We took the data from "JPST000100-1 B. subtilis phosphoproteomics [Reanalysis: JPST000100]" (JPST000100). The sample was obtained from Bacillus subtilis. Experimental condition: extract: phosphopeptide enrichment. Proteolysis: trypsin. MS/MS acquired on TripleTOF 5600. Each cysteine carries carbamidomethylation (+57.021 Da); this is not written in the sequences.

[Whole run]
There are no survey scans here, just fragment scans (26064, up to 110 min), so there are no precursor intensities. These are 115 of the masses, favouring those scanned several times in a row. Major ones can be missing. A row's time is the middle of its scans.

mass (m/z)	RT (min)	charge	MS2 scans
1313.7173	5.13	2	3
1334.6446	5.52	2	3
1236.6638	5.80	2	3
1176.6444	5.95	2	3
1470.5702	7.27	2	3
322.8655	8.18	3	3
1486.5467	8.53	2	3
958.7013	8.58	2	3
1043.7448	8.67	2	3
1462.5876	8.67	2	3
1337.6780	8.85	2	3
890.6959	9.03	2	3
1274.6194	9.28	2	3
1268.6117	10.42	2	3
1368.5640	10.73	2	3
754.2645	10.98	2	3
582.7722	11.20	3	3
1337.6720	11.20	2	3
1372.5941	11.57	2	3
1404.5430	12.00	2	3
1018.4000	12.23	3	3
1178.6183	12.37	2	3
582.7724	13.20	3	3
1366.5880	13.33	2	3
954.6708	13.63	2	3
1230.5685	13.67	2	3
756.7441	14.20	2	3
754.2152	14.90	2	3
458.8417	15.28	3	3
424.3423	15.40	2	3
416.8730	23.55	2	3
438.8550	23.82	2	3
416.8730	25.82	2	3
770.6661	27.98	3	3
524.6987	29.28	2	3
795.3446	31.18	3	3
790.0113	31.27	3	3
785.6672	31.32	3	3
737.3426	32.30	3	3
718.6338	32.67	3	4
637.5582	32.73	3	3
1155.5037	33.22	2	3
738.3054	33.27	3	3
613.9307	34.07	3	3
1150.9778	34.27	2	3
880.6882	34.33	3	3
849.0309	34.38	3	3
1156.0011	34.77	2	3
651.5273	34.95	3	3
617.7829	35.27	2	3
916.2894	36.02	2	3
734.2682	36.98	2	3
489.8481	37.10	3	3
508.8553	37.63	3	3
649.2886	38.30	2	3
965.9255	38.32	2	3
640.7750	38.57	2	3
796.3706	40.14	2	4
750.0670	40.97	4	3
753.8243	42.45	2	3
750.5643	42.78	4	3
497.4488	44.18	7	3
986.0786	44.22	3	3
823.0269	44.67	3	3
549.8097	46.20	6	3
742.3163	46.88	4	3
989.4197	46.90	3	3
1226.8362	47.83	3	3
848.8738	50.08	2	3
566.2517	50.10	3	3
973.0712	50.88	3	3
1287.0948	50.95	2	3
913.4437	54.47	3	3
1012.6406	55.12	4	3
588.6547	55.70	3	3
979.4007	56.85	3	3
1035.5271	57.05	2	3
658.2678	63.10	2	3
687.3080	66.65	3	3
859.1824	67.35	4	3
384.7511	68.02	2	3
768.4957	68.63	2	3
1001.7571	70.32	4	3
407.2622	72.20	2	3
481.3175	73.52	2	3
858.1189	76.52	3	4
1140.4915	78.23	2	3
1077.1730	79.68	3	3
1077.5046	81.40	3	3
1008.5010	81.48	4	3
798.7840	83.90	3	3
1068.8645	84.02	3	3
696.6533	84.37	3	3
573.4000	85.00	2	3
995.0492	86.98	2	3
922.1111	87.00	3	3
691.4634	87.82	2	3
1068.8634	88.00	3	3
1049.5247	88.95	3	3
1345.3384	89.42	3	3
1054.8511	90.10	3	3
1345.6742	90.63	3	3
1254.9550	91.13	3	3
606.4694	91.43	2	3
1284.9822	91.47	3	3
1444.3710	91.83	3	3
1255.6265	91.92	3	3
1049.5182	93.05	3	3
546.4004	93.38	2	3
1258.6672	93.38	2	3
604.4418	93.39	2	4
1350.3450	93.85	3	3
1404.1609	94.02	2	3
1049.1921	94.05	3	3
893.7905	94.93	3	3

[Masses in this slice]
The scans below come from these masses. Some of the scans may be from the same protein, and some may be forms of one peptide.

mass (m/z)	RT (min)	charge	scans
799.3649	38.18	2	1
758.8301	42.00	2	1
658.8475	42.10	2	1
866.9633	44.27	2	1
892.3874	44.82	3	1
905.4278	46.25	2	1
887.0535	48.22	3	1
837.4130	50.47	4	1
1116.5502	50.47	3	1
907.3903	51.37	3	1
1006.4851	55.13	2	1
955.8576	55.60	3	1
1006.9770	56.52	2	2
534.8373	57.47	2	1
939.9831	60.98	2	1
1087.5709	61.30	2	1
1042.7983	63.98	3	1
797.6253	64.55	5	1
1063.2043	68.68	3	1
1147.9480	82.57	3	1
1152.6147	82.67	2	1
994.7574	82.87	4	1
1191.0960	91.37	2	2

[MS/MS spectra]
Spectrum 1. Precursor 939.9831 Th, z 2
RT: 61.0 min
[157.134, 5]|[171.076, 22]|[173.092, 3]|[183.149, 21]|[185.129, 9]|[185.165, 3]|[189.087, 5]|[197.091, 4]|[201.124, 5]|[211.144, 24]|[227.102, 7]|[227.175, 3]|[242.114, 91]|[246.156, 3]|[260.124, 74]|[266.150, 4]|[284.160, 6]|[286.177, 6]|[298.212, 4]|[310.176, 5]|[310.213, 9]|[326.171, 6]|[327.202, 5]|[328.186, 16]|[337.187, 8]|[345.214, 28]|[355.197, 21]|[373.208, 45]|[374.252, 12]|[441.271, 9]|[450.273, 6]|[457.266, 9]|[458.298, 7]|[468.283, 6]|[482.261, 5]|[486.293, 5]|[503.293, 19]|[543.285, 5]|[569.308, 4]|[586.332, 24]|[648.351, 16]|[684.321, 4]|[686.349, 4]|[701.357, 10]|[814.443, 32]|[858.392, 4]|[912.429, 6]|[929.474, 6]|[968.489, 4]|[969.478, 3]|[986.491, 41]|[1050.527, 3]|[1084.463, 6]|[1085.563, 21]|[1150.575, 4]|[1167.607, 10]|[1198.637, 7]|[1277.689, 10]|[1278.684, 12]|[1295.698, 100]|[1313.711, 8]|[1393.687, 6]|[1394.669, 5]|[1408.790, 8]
Best hit: STALLPLVGDIDT[Phospho]ERAK (99%)
Peak labels:
- 157.134: int(AL-CO)
- 171.076: b2-H2O
- 173.092: int(TA)
- 183.149: int(LP-CO)
- 185.129: int(AL)
- 189.087: b2
- 201.124: y2-NH3
- 211.144: int(LP)
- 227.175: int(LL)
- 242.114: b3-H2O
- 260.124: b3
- 286.177: int(TAL)
- 298.212: int(ALL)
- 310.213: int(PLV)
- 345.214: a4
- 355.197: b4-H2O
- 373.208: b4
- 374.252: y3
- 458.298: a5
- 468.283: b5-H2O
- 482.261: int(PLVGD)
- 486.293: b5
- 503.293: y4
- 543.285: y10-H3PO4++
- 586.332: y5-H3PO4
- 648.351: y12-H3PO4++
- 701.357: y6-H3PO4
- 814.443: y7-H3PO4
- 912.429: y7
- 929.474: y8-H3PO4
- 986.491: y9-H3PO4
- 1084.463: y9
- 1085.563: y10-H3PO4
- 1198.637: y11-H3PO4
- 1278.684: b13-H3PO4
- 1295.698: y12-H3PO4
- 1393.687: y12
- 1408.790: y13-H3PO4

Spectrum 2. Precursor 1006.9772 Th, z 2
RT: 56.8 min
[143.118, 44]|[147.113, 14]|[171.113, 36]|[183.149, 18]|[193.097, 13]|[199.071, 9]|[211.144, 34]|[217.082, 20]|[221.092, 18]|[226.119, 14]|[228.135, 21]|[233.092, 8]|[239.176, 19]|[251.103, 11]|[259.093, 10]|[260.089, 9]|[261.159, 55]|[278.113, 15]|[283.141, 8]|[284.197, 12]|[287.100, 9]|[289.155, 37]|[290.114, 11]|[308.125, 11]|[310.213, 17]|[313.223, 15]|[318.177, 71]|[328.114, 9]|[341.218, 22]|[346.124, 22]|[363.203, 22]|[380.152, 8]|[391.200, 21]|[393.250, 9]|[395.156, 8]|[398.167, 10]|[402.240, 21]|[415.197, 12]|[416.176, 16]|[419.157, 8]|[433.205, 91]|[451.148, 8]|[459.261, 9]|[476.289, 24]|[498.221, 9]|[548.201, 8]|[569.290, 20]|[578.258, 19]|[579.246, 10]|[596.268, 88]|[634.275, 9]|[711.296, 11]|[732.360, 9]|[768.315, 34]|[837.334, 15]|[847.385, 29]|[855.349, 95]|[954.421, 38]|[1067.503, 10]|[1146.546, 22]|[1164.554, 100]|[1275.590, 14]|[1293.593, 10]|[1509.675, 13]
Best hit: GILGYSEEPLVSGDYN[Deamidated]GNK (98%)
Peak labels:
- 143.118: a2
- 147.113: y1
- 171.113: b2
- 183.149: int(PL-CO)
- 193.097: int(GY-CO)
- 199.071: int(SE-H2O)
- 211.144: int(PL)
- 217.082: int(SE)
- 221.092: int(GY)
- 233.092: int(YS-H2O)
- 251.103: int(YS)
- 259.093: int(EE)
- 260.089: int(SGD)
- 261.159: y2
- 284.197: b3
- 287.100: int(N[Deamidated]GN)
- 290.114: int(GYS-H2O)
- 308.125: int(GYS)
- 310.213: int(PLV)
- 313.223: a4
- 318.177: y3
- 328.114: int(SEE-H2O)
- 341.218: b4
- 346.124: int(SEE)
- 415.197: y4-H2O
- 416.176: y4-NH3
- 433.205: y4
- 451.148: int(GDYN[Deamidated])
- 569.290: int(PLVSGD)
- 579.246: y5-NH3
- 596.268: y5
- 711.296: y6
- 768.315: y7
- 837.334: y8-H2O
- 855.349: y8
- 954.421: y9
- 1067.503: y10
- 1146.546: y11-H2O
- 1164.554: y11
- 1275.590: y12-H2O
- 1293.593: y12
- 1509.675: y14

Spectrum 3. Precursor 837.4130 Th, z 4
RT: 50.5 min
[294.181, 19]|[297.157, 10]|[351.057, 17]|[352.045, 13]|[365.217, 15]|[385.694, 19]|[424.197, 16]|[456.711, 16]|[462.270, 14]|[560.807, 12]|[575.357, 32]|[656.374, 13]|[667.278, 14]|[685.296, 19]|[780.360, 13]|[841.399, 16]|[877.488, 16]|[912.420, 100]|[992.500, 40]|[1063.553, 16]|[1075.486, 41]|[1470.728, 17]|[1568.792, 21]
Best hit: AQSHSSSINYFGSANKVVYEGKDSTNPLAFK (90%)
Peak labels:
- 294.181: y2
- 365.217: y3
- 424.197: b4
- 456.711: b9++
- 560.807: y10++
- 575.357: y5
- 667.278: b7-H2O
- 685.296: b7
- 780.360: b8-H2O
- 877.488: y8
- 912.420: b9
- 992.500: y9
- 1075.486: b10
- 1568.792: y14

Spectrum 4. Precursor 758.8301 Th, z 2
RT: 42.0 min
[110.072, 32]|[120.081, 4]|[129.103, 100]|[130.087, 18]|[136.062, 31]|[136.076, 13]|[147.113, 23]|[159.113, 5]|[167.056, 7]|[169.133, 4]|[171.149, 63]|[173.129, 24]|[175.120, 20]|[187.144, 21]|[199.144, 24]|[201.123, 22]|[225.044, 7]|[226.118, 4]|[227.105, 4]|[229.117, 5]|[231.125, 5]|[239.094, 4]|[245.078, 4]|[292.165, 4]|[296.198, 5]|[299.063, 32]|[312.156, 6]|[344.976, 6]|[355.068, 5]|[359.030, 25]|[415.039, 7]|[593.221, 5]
Best hit: none found

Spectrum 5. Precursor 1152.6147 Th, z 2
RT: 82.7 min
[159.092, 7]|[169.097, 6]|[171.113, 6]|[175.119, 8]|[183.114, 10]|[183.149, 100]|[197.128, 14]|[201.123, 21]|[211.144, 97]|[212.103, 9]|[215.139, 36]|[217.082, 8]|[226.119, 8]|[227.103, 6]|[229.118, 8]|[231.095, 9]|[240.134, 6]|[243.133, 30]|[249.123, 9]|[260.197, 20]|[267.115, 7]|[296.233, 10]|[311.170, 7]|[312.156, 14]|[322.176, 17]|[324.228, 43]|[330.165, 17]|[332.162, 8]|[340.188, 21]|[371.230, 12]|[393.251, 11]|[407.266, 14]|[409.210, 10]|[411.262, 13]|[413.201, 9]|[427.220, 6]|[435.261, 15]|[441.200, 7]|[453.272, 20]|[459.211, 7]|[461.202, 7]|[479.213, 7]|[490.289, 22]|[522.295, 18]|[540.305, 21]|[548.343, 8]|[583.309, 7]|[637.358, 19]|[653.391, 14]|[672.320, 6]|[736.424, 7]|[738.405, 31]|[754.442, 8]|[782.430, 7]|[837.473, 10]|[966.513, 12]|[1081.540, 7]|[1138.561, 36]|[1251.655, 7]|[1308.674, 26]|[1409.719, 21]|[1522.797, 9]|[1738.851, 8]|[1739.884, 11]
Best hit: EIPIISELTGLGDEVTFTEIK (99%)
Peak labels:
- 171.113: int(GL)
- 183.114: int(IS-H2O)
- 183.149: int(IP-CO)
- 201.123: int(IS)
- 211.144: int(IP)
- 215.139: a2
- 217.082: int(SE)
- 229.118: int(EV)
- 243.133: b2
- 249.123: int(TF)
- 260.197: y2
- 312.156: int(ISE-H2O)
- 322.176: b3-H2O
- 324.228: int(IPI)
- 330.165: int(ISE)
- 340.188: b3
- 371.230: y3-H2O
- 411.262: int(PIIS)
- 435.261: b4-H2O
- 453.272: b4
- 479.213: int(TFTE)
- 490.289: y4
- 540.305: int(PIISE)
- 548.343: b5-H2O
- 637.358: y5
- 653.391: b6
- 738.405: y6
- 782.430: b7
- 837.473: y7
- 966.513: y8
- 1081.540: y9
- 1138.561: y10
- 1251.655: y11
- 1308.674: y12
- 1409.719: y13
- 1522.797: y14

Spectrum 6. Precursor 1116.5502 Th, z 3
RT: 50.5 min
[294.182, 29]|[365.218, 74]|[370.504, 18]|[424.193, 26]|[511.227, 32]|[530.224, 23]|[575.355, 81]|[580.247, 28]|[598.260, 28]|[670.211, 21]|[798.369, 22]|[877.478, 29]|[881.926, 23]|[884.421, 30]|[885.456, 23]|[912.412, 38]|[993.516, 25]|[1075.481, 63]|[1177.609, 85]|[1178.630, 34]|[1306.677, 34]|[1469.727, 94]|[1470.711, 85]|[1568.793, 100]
Best hit: AQSHSSSINYFGSANKVVYEGKDSTNPLAFK with an M+1 precursor (80%); else AQSHSSSINYFGSAN[Deamidated]KVVYEGKDSTNPLAFK (5%)
Peak labels under the best match:
- 294.182: y2
- 365.218: y3
- 424.193: b4
- 511.227: b5
- 575.355: y5
- 580.247: b6-H2O
- 598.260: b6
- 798.369: b8
- 877.478: y8
- 884.421: a9
- 912.412: b9
- 1075.481: b10
- 1177.609: y11
- 1306.677: y12
- 1469.727: y13
- 1568.793: y14

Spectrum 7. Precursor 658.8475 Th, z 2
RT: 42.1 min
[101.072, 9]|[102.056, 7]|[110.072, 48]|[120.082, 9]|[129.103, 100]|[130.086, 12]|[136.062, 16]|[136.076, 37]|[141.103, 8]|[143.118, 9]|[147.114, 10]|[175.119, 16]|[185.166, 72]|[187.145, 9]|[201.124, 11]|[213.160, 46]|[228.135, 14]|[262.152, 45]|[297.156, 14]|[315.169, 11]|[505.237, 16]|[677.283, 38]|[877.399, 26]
Best hit: LVINSLGDQDSR (99%)
Peak labels:
- 101.072: imm Q
- 175.119: y1
- 185.166: a2
- 201.124: int(SL)
- 213.160: b2
- 228.135: int(IN)
- 262.152: y2
- 297.156: int(INS-H2O)
- 315.169: int(INS)
- 505.237: y4
- 677.283: y6
- 877.399: y8

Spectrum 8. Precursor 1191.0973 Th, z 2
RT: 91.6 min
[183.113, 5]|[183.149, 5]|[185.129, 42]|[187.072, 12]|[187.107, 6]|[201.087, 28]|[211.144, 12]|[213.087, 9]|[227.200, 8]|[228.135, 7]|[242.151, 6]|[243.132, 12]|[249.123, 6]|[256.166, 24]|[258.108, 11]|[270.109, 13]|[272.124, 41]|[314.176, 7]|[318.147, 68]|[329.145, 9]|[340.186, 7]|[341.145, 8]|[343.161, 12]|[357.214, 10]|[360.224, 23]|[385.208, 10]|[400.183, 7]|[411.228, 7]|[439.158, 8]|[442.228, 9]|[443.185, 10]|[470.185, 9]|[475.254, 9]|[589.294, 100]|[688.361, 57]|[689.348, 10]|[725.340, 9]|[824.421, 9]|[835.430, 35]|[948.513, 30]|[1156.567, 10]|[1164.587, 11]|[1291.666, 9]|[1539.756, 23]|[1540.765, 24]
Best hit: LAAEAGETVTFEDVLFVGGDNVK (99%)
Peak labels:
- 185.129: b2
- 187.072: int(GE)
- 201.087: int(AE)
- 249.123: int(TF)
- 256.166: b3
- 258.108: int(EAG)
- 272.124: int(AAE)
- 329.145: int(DNV)
- 343.161: int(AAEA)
- 357.214: a4
- 360.224: y3
- 385.208: b4
- 475.254: y4
- 589.294: y6
- 688.361: y7
- 725.340: b8-H2O
- 824.421: b9-H2O
- 835.430: y8
- 948.513: y9
- 1539.756: y14
- 1540.765: y14 13C

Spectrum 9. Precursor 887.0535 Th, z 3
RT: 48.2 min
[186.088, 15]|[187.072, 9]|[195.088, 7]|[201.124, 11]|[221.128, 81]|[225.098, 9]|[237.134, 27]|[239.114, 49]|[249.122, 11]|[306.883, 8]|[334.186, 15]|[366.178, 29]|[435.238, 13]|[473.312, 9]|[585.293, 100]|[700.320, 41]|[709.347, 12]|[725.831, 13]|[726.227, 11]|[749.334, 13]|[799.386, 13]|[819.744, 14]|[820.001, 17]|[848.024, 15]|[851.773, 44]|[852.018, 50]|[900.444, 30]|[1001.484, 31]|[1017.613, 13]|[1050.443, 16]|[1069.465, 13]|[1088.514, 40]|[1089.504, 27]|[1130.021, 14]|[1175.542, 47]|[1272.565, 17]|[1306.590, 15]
Best hit: VFSHYDSMTVGEMSSTTVDHCIR (90%)
Peak labels:
- 585.293: y4
- 700.320: y5
- 749.334: b6
- 799.386: y6
- 900.444: y7
- 1001.484: y8
- 1050.443: b9-H2O
- 1088.514: y9
- 1175.542: y10
- 1306.590: y11

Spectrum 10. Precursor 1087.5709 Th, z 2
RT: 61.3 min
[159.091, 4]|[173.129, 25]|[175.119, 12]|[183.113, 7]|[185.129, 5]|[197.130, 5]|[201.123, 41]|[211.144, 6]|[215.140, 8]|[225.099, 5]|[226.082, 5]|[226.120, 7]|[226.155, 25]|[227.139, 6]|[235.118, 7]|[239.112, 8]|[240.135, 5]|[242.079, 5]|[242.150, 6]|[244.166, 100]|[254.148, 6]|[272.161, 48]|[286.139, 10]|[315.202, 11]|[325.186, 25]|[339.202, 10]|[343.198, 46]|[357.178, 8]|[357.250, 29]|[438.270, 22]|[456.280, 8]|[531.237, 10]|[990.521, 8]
Best hit: TVAAILENYQQEDGSVVIPK (90%)
Peak labels:
- 173.129: a2
- 183.113: b2-H2O
- 185.129: int(AI)
- 201.123: b2
- 211.144: int(IP)
- 226.155: y2-H2O
- 227.139: y2-NH3
- 242.150: int(VAA)
- 244.166: y2
- 254.148: b3-H2O
- 272.161: b3
- 315.202: a4
- 325.186: b4-H2O
- 343.198: b4
- 357.178: int(LEN)
- 357.250: y3
- 438.270: b5-H2O
- 456.280: b5

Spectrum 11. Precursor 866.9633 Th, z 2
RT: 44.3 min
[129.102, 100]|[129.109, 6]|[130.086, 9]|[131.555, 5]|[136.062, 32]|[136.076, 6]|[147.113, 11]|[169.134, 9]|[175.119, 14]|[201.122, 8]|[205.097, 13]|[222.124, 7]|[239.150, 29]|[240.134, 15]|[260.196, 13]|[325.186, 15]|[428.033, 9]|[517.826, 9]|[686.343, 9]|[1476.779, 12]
Best hit: KQPVQSNTTNFDILK (60%)
Peak labels:
- 129.102: y1-H2O
- 130.086: y1-NH3
- 147.113: y1
- 239.150: b2-H2O
- 240.134: b2-NH3
- 260.196: y2
- 325.186: int(QPV)
- 1476.779: y13

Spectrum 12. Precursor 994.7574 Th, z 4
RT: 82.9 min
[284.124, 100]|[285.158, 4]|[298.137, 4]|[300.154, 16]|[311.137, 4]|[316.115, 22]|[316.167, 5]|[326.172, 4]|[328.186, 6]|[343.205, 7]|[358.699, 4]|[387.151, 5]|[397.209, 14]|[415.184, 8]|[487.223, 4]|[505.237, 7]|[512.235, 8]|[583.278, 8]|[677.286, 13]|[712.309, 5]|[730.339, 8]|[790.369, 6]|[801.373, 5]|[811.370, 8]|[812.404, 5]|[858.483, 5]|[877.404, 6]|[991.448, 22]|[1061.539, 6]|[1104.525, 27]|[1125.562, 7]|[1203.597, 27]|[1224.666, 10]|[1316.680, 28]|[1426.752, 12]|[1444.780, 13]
Against scan 7, the neutral mass is about 2659.32 Da heavier. Recurring here: scan 7's y4, y6 and y8.
Best hit: DPAIDAEVMALAMSIYEKAGLENVKLVINSLGDQDSR (90%)
Peak labels:
- 284.124: b3
- 300.154: int(AID)
- 316.115: int(DAE)
- 316.167: int(MAL)
- 397.209: b4
- 415.184: int(DAEV)
- 487.223: y4-H2O
- 505.237: y4
- 512.235: b5
- 583.278: b6
- 677.286: y6
- 712.309: b7
- 790.369: y7
- 877.404: y8
- 991.448: y9
- 1104.525: y10
- 1203.597: y11
- 1316.680: y12
- 1426.752: y13-H2O
- 1444.780: y13

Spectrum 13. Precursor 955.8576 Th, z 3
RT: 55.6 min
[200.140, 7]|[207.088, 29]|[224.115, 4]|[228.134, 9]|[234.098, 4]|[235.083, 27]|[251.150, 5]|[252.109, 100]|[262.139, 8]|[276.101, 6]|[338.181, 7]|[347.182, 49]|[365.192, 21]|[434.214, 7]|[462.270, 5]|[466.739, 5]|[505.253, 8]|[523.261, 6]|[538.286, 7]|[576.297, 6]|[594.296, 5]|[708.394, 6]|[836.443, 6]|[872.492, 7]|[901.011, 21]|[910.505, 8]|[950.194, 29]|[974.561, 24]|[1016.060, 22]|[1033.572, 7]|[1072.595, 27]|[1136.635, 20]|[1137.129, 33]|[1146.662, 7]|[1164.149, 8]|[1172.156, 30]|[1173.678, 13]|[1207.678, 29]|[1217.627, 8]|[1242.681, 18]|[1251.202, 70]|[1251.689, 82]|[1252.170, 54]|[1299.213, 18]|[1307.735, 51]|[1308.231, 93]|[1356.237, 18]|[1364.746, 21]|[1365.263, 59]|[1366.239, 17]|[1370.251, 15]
Best hit: HNLSAAQLTEKVLSRNEGILTSTGAVR (90%)
Peak labels:
- 200.140: int(NL-CO)
- 224.115: a2
- 228.134: int(NL)
- 234.098: b2-H2O
- 235.083: b2-NH3
- 252.109: b2
- 262.139: b5++
- 347.182: b3-H2O
- 365.192: b3
- 434.214: b4-H2O
- 505.253: b5-H2O
- 523.261: b5
- 576.297: b6-H2O
- 594.296: b6
- 901.011: y17++
- 950.194: p-NH3+++
- 974.561: y10
- 1016.060: y19++
- 1072.595: y20++
- 1136.635: y21++
- 1137.129: y21++ 13C
- 1172.156: y22++
- 1207.678: y23++
- 1217.627: y12
- 1242.681: y24-NH3++
- 1251.202: y24++
- 1252.170: b24-H2O++
- 1299.213: y25-NH3++
- 1307.735: y25++
- 1308.231: y25++ 13C
- 1356.237: y26-NH3++
- 1364.746: y26++

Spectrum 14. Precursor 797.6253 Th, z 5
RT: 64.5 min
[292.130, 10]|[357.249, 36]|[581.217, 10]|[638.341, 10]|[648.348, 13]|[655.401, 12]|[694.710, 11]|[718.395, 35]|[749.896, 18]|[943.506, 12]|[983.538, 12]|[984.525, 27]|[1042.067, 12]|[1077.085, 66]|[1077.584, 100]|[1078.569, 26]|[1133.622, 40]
Best hit: GKPEHVHTLNGSGLAVGRTVAAILENYQQEDGSVVIPK (60%)
Peak labels:
- 292.130: int(YQ)
- 357.249: y3
- 648.348: b6
- 694.710: b21+++
- 718.395: b22+++
- 749.896: b15++
- 943.506: y9
- 1077.085: b22++
- 1077.584: b22++ 13C
- 1078.569: y20-H2O++
- 1133.622: b23++

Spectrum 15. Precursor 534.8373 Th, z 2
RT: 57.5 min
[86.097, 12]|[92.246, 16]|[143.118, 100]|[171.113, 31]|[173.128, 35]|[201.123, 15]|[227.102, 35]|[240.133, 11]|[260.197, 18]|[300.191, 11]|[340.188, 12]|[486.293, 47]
Best hit: AVSLVLPELK (90%)
Peak labels:
- 86.097: imm L/I
- 143.118: a2
- 171.113: b2
- 173.128: int(SL-CO)
- 201.123: int(SL)
- 227.102: int(PE)
- 240.133: b3-H2O
- 260.197: y2
- 300.191: y5++
- 340.188: int(LPE)
- 486.293: y4

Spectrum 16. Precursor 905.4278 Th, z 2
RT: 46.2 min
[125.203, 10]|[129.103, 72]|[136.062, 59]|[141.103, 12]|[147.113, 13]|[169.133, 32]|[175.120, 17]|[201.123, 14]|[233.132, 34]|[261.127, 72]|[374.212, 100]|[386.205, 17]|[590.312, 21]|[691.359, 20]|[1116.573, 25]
Best hit: M[Oxidation]LICCPTNITSVEQK (90%)
Peak labels:
- 129.103: y1-H2O
- 147.113: y1
- 233.132: a2
- 261.127: b2
- 374.212: b3
- 386.205: y3-H2O
- 590.312: y5
- 691.359: y6
- 1116.573: y10

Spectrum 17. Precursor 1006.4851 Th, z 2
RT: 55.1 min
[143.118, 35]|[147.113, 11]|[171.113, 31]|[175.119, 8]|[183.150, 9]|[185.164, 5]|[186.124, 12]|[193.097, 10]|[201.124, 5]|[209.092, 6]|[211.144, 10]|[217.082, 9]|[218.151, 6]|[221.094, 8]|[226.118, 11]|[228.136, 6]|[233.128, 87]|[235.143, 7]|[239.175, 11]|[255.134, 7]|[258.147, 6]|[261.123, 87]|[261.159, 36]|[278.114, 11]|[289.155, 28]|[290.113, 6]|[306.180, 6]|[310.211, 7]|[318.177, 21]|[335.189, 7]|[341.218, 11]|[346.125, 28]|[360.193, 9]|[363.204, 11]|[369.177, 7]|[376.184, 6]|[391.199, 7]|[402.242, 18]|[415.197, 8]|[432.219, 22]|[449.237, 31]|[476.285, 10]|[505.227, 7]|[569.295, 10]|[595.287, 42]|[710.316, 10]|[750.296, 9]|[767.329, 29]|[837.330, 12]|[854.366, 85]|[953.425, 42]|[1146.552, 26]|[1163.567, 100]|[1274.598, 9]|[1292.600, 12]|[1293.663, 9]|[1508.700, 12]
Against scan 2, this peptide measures about 0.98 Da lighter. The peaks in common include scan 2's b2, b4, y1, y2 and y3. Moved by the same mass: scan 2's y4 to 432.219, y5 to 595.287, y6 to 710.316, y7 to 767.329, y8 to 854.366.
Best hit: GILGYSEEPLVSGDYNGNK (99%)
Peak labels:
- 143.118: a2
- 147.113: y1
- 171.113: b2
- 183.150: int(PL-CO)
- 193.097: int(GY-CO)
- 211.144: int(PL)
- 217.082: int(SE)
- 221.094: int(GY)
- 261.159: y2
- 278.114: int(YN)
- 310.211: int(PLV)
- 318.177: y3
- 341.218: b4
- 346.125: int(SEE)
- 415.197: y4-NH3
- 432.219: y4
- 569.295: int(PLVSGD)
- 595.287: y5
- 710.316: y6
- 750.296: y7-NH3
- 767.329: y7
- 837.330: y8-NH3
- 854.366: y8
- 953.425: y9
- 1146.552: y11-NH3
- 1163.567: y11
- 1274.598: y12-H2O
- 1292.600: y12
- 1508.700: y14

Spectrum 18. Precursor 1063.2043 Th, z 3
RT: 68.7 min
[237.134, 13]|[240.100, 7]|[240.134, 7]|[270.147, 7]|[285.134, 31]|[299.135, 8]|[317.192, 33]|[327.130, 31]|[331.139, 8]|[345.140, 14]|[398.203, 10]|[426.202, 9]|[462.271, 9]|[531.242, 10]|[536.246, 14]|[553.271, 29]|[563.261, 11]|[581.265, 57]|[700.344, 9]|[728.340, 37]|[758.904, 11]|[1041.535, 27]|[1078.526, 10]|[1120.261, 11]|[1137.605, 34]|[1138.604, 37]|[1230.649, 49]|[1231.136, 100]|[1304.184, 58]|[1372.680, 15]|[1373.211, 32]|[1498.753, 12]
Best hit: GGTEVHFGEFGIQALEASWITNRQIEAAR (90%)
Peak labels:
- 237.134: int(VH)
- 285.134: int(HF)
- 317.192: y3
- 327.130: b4-H2O
- 345.140: b4
- 426.202: b5-H2O
- 531.242: b10++
- 553.271: a6
- 563.261: b6-H2O
- 581.265: b6
- 700.344: a7
- 728.340: b7
- 1041.535: y9-NH3
- 1137.605: y20++
- 1230.649: y22++
- 1304.184: y23++
- 1372.680: y24++
- 1498.753: y13-NH3

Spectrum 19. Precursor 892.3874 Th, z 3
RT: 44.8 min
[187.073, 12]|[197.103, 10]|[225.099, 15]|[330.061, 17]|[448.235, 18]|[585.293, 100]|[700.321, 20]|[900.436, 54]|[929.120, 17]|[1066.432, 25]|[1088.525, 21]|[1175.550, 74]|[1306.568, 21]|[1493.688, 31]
Against scan 9, this peptide measures about 16.00 Da heavier. Shared peaks include scan 9's y4, y5, y7, y9 and y10.
Best hit: VFSHYDSM[Oxidation]TVGEMSSTTVDHCIR (85%)
Peak labels:
- 187.073: int(GE)
- 197.103: int(SH-CO)
- 225.099: int(SH)
- 448.235: y3
- 585.293: y4
- 700.321: y5
- 900.436: y7
- 1066.432: b9-H2O
- 1088.525: y9
- 1175.550: y10

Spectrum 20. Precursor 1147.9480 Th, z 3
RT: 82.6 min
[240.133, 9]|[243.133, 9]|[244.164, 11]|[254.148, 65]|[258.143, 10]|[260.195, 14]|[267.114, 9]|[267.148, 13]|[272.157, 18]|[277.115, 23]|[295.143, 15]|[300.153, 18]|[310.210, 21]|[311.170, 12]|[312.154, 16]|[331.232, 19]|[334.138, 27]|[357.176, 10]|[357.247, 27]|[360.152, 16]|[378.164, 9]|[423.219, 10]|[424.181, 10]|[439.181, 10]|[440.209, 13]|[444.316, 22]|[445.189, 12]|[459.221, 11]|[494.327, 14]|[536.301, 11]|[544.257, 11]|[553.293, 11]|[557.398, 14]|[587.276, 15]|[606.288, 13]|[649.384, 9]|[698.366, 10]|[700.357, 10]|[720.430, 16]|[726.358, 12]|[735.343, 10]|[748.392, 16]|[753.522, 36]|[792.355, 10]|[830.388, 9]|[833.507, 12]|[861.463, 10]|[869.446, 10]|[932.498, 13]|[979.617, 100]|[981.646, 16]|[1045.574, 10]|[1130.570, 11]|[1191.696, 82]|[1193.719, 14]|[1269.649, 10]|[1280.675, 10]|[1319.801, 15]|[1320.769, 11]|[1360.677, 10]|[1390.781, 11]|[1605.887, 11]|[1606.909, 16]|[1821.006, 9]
Best hit: LTGIGEFFETVVTLDDVTNAKPDPEPVLLALK (90%)
Peak labels:
- 244.164: a3
- 254.148: b3-H2O
- 260.195: y2
- 267.148: int(FF-CO)
- 272.157: b3
- 277.115: int(EF)
- 295.143: int(FF)
- 300.153: int(IGE)
- 310.210: int(PVL)
- 331.232: y3
- 334.138: int(GEF)
- 357.176: int(GIGE)
- 360.152: int(FET-H2O)
- 378.164: int(FET)
- 423.219: int(PEPV)
- 439.181: int(PDPE)
- 444.316: y4
- 445.189: int(TLDD)
- 553.293: b6-H2O
- 557.398: y5
- 700.357: b7-H2O
- 753.522: y7
- 979.617: y9
- 1191.696: y11
- 1280.675: y24-NH3++
- 1319.801: y12

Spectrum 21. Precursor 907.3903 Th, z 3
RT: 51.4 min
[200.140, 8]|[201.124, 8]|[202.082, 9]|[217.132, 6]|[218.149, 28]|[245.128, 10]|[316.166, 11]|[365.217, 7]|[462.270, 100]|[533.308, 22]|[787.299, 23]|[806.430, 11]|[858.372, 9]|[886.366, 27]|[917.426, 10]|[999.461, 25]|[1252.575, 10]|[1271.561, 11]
Best hit: YDAANHDVISNASCT[Phospho]TNCLAPFAK (30%); else YDAANHDVISNAS[Phospho]CTTNCLAPFAK (25%); else YDAANHDVISNASCTT[Phospho]NCLAPFAK (25%); else YDAANHDVIS[Phospho]NASCTTNCLAPFAK (5%)
Peak labels under the best match:
- 200.140: y2-H2O
- 201.124: y2-NH3
- 202.082: int(SN)
- 217.132: int(PF-CO)
- 218.149: y2
- 245.128: int(PF)
- 316.166: int(APF)
- 365.217: y3
- 462.270: y4
- 533.308: y5
- 787.299: b7
- 806.430: y7
- 858.372: a8
- 886.366: b8
- 999.461: b9
- 1271.561: b12

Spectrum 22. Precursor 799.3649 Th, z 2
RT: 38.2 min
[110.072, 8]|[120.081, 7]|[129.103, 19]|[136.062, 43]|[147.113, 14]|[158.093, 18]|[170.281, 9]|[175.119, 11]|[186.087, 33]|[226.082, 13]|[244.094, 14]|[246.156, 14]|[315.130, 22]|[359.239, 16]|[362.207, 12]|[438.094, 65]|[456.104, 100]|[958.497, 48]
Best hit: NAENISS[Phospho]QSVEIAR (45%); else NAENIS[Phospho]SQSVEIAR (25%); else NAENISSQS[Phospho]VEIAR (20%)
Peak labels under the best match:
- 158.093: a2
- 175.119: y1
- 186.087: b2
- 246.156: y2
- 315.130: b3
- 359.239: y3
- 958.497: y9-H3PO4

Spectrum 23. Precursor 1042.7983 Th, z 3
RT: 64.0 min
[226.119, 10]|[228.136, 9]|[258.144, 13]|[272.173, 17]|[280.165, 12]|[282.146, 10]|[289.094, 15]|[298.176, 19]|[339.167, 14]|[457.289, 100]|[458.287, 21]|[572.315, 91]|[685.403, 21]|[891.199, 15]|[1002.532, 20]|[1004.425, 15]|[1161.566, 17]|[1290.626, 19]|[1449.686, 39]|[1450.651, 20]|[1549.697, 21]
Best hit: TTPVTWDMNCLEEVCGACSMVIN[Deamidated]GKPR (90%)
Peak labels:
- 272.173: y2
- 280.165: int(TPV-H2O)
- 282.146: b3-H2O
- 298.176: int(TPV)
- 457.289: y4
- 572.315: y5
- 685.403: y6
- 1002.532: y9
- 1290.626: y12
- 1450.651: y13

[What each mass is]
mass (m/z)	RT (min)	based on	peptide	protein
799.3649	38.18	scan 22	NAENISS[Phospho]QSVEIAR (site uncertain)	yceH
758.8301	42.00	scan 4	no label	-
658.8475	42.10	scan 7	LVINSLGDQDSR	hisS
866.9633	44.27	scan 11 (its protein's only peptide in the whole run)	KQPVQSNTTNFDILK (uncertain)	gpsB, if the peptide is right (rests on one peptide)
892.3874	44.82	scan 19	VFSHYDSM[Oxidation]TVGEMSSTTVDHCIR	treA
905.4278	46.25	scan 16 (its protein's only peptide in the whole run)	M[Oxidation]LICCPTNITSVEQK	mbl (rests on one peptide)
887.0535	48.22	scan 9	VFSHYDSMTVGEMSSTTVDHCIR	treA
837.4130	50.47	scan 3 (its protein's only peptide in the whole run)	AQSHSSSINYFGSANKVVYEGKDSTNPLAFK	xylA (rests on one peptide)
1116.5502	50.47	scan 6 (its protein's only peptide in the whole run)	AQSHSSSINYFGSANKVVYEGKDSTNPLAFK with an M+1 precursor (uncertain)	xylA (rests on one peptide)
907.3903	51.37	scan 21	YDAANHDVISNASCT[Phospho]TNCLAPFAK (site uncertain)	gapA
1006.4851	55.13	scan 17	GILGYSEEPLVSGDYNGNK	gapA
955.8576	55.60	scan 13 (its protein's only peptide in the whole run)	HNLSAAQLTEKVLSRNEGILTSTGAVR	pckA (rests on one peptide)
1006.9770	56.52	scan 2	GILGYSEEPLVSGDYN[Deamidated]GNK	gapA
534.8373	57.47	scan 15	AVSLVLPELK	gapA
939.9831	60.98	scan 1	STALLPLVGDIDT[Phospho]ERAK	rsbRB
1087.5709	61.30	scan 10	TVAAILENYQQEDGSVVIPK	serS
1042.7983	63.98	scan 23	TTPVTWDMNCLEEVCGACSMVIN[Deamidated]GKPR	sdhB
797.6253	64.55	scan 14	GKPEHVHTLNGSGLAVGRTVAAILENYQQEDGSVVIPK (uncertain)	serS, if the peptide is right
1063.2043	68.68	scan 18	GGTEVHFGEFGIQALEASWITNRQIEAAR	rplP
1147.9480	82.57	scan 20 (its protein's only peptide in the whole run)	LTGIGEFFETVVTLDDVTNAKPDPEPVLLALK	ppaX (rests on one peptide)
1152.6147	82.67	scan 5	EIPIISELTGLGDEVTFTEIK	atpG
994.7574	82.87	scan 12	DPAIDAEVMALAMSIYEKAGLENVKLVINSLGDQDSR	hisS
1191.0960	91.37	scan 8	LAAEAGETVTFEDVLFVGGDNVK	rplU

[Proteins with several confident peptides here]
- Scans 2, 15, 17 and 21: 3 peptides of Glyceraldehyde-3-phosphate dehydrogenase 1 (gapA, P09124). These scans cover residues 139-162, 215-224 and 271-289 of its 335 residues.
- Scans 7 and 12: 2 peptides of Histidine--tRNA ligase (hisS, O32039). These scans cover residues 137-173 of its 424 residues.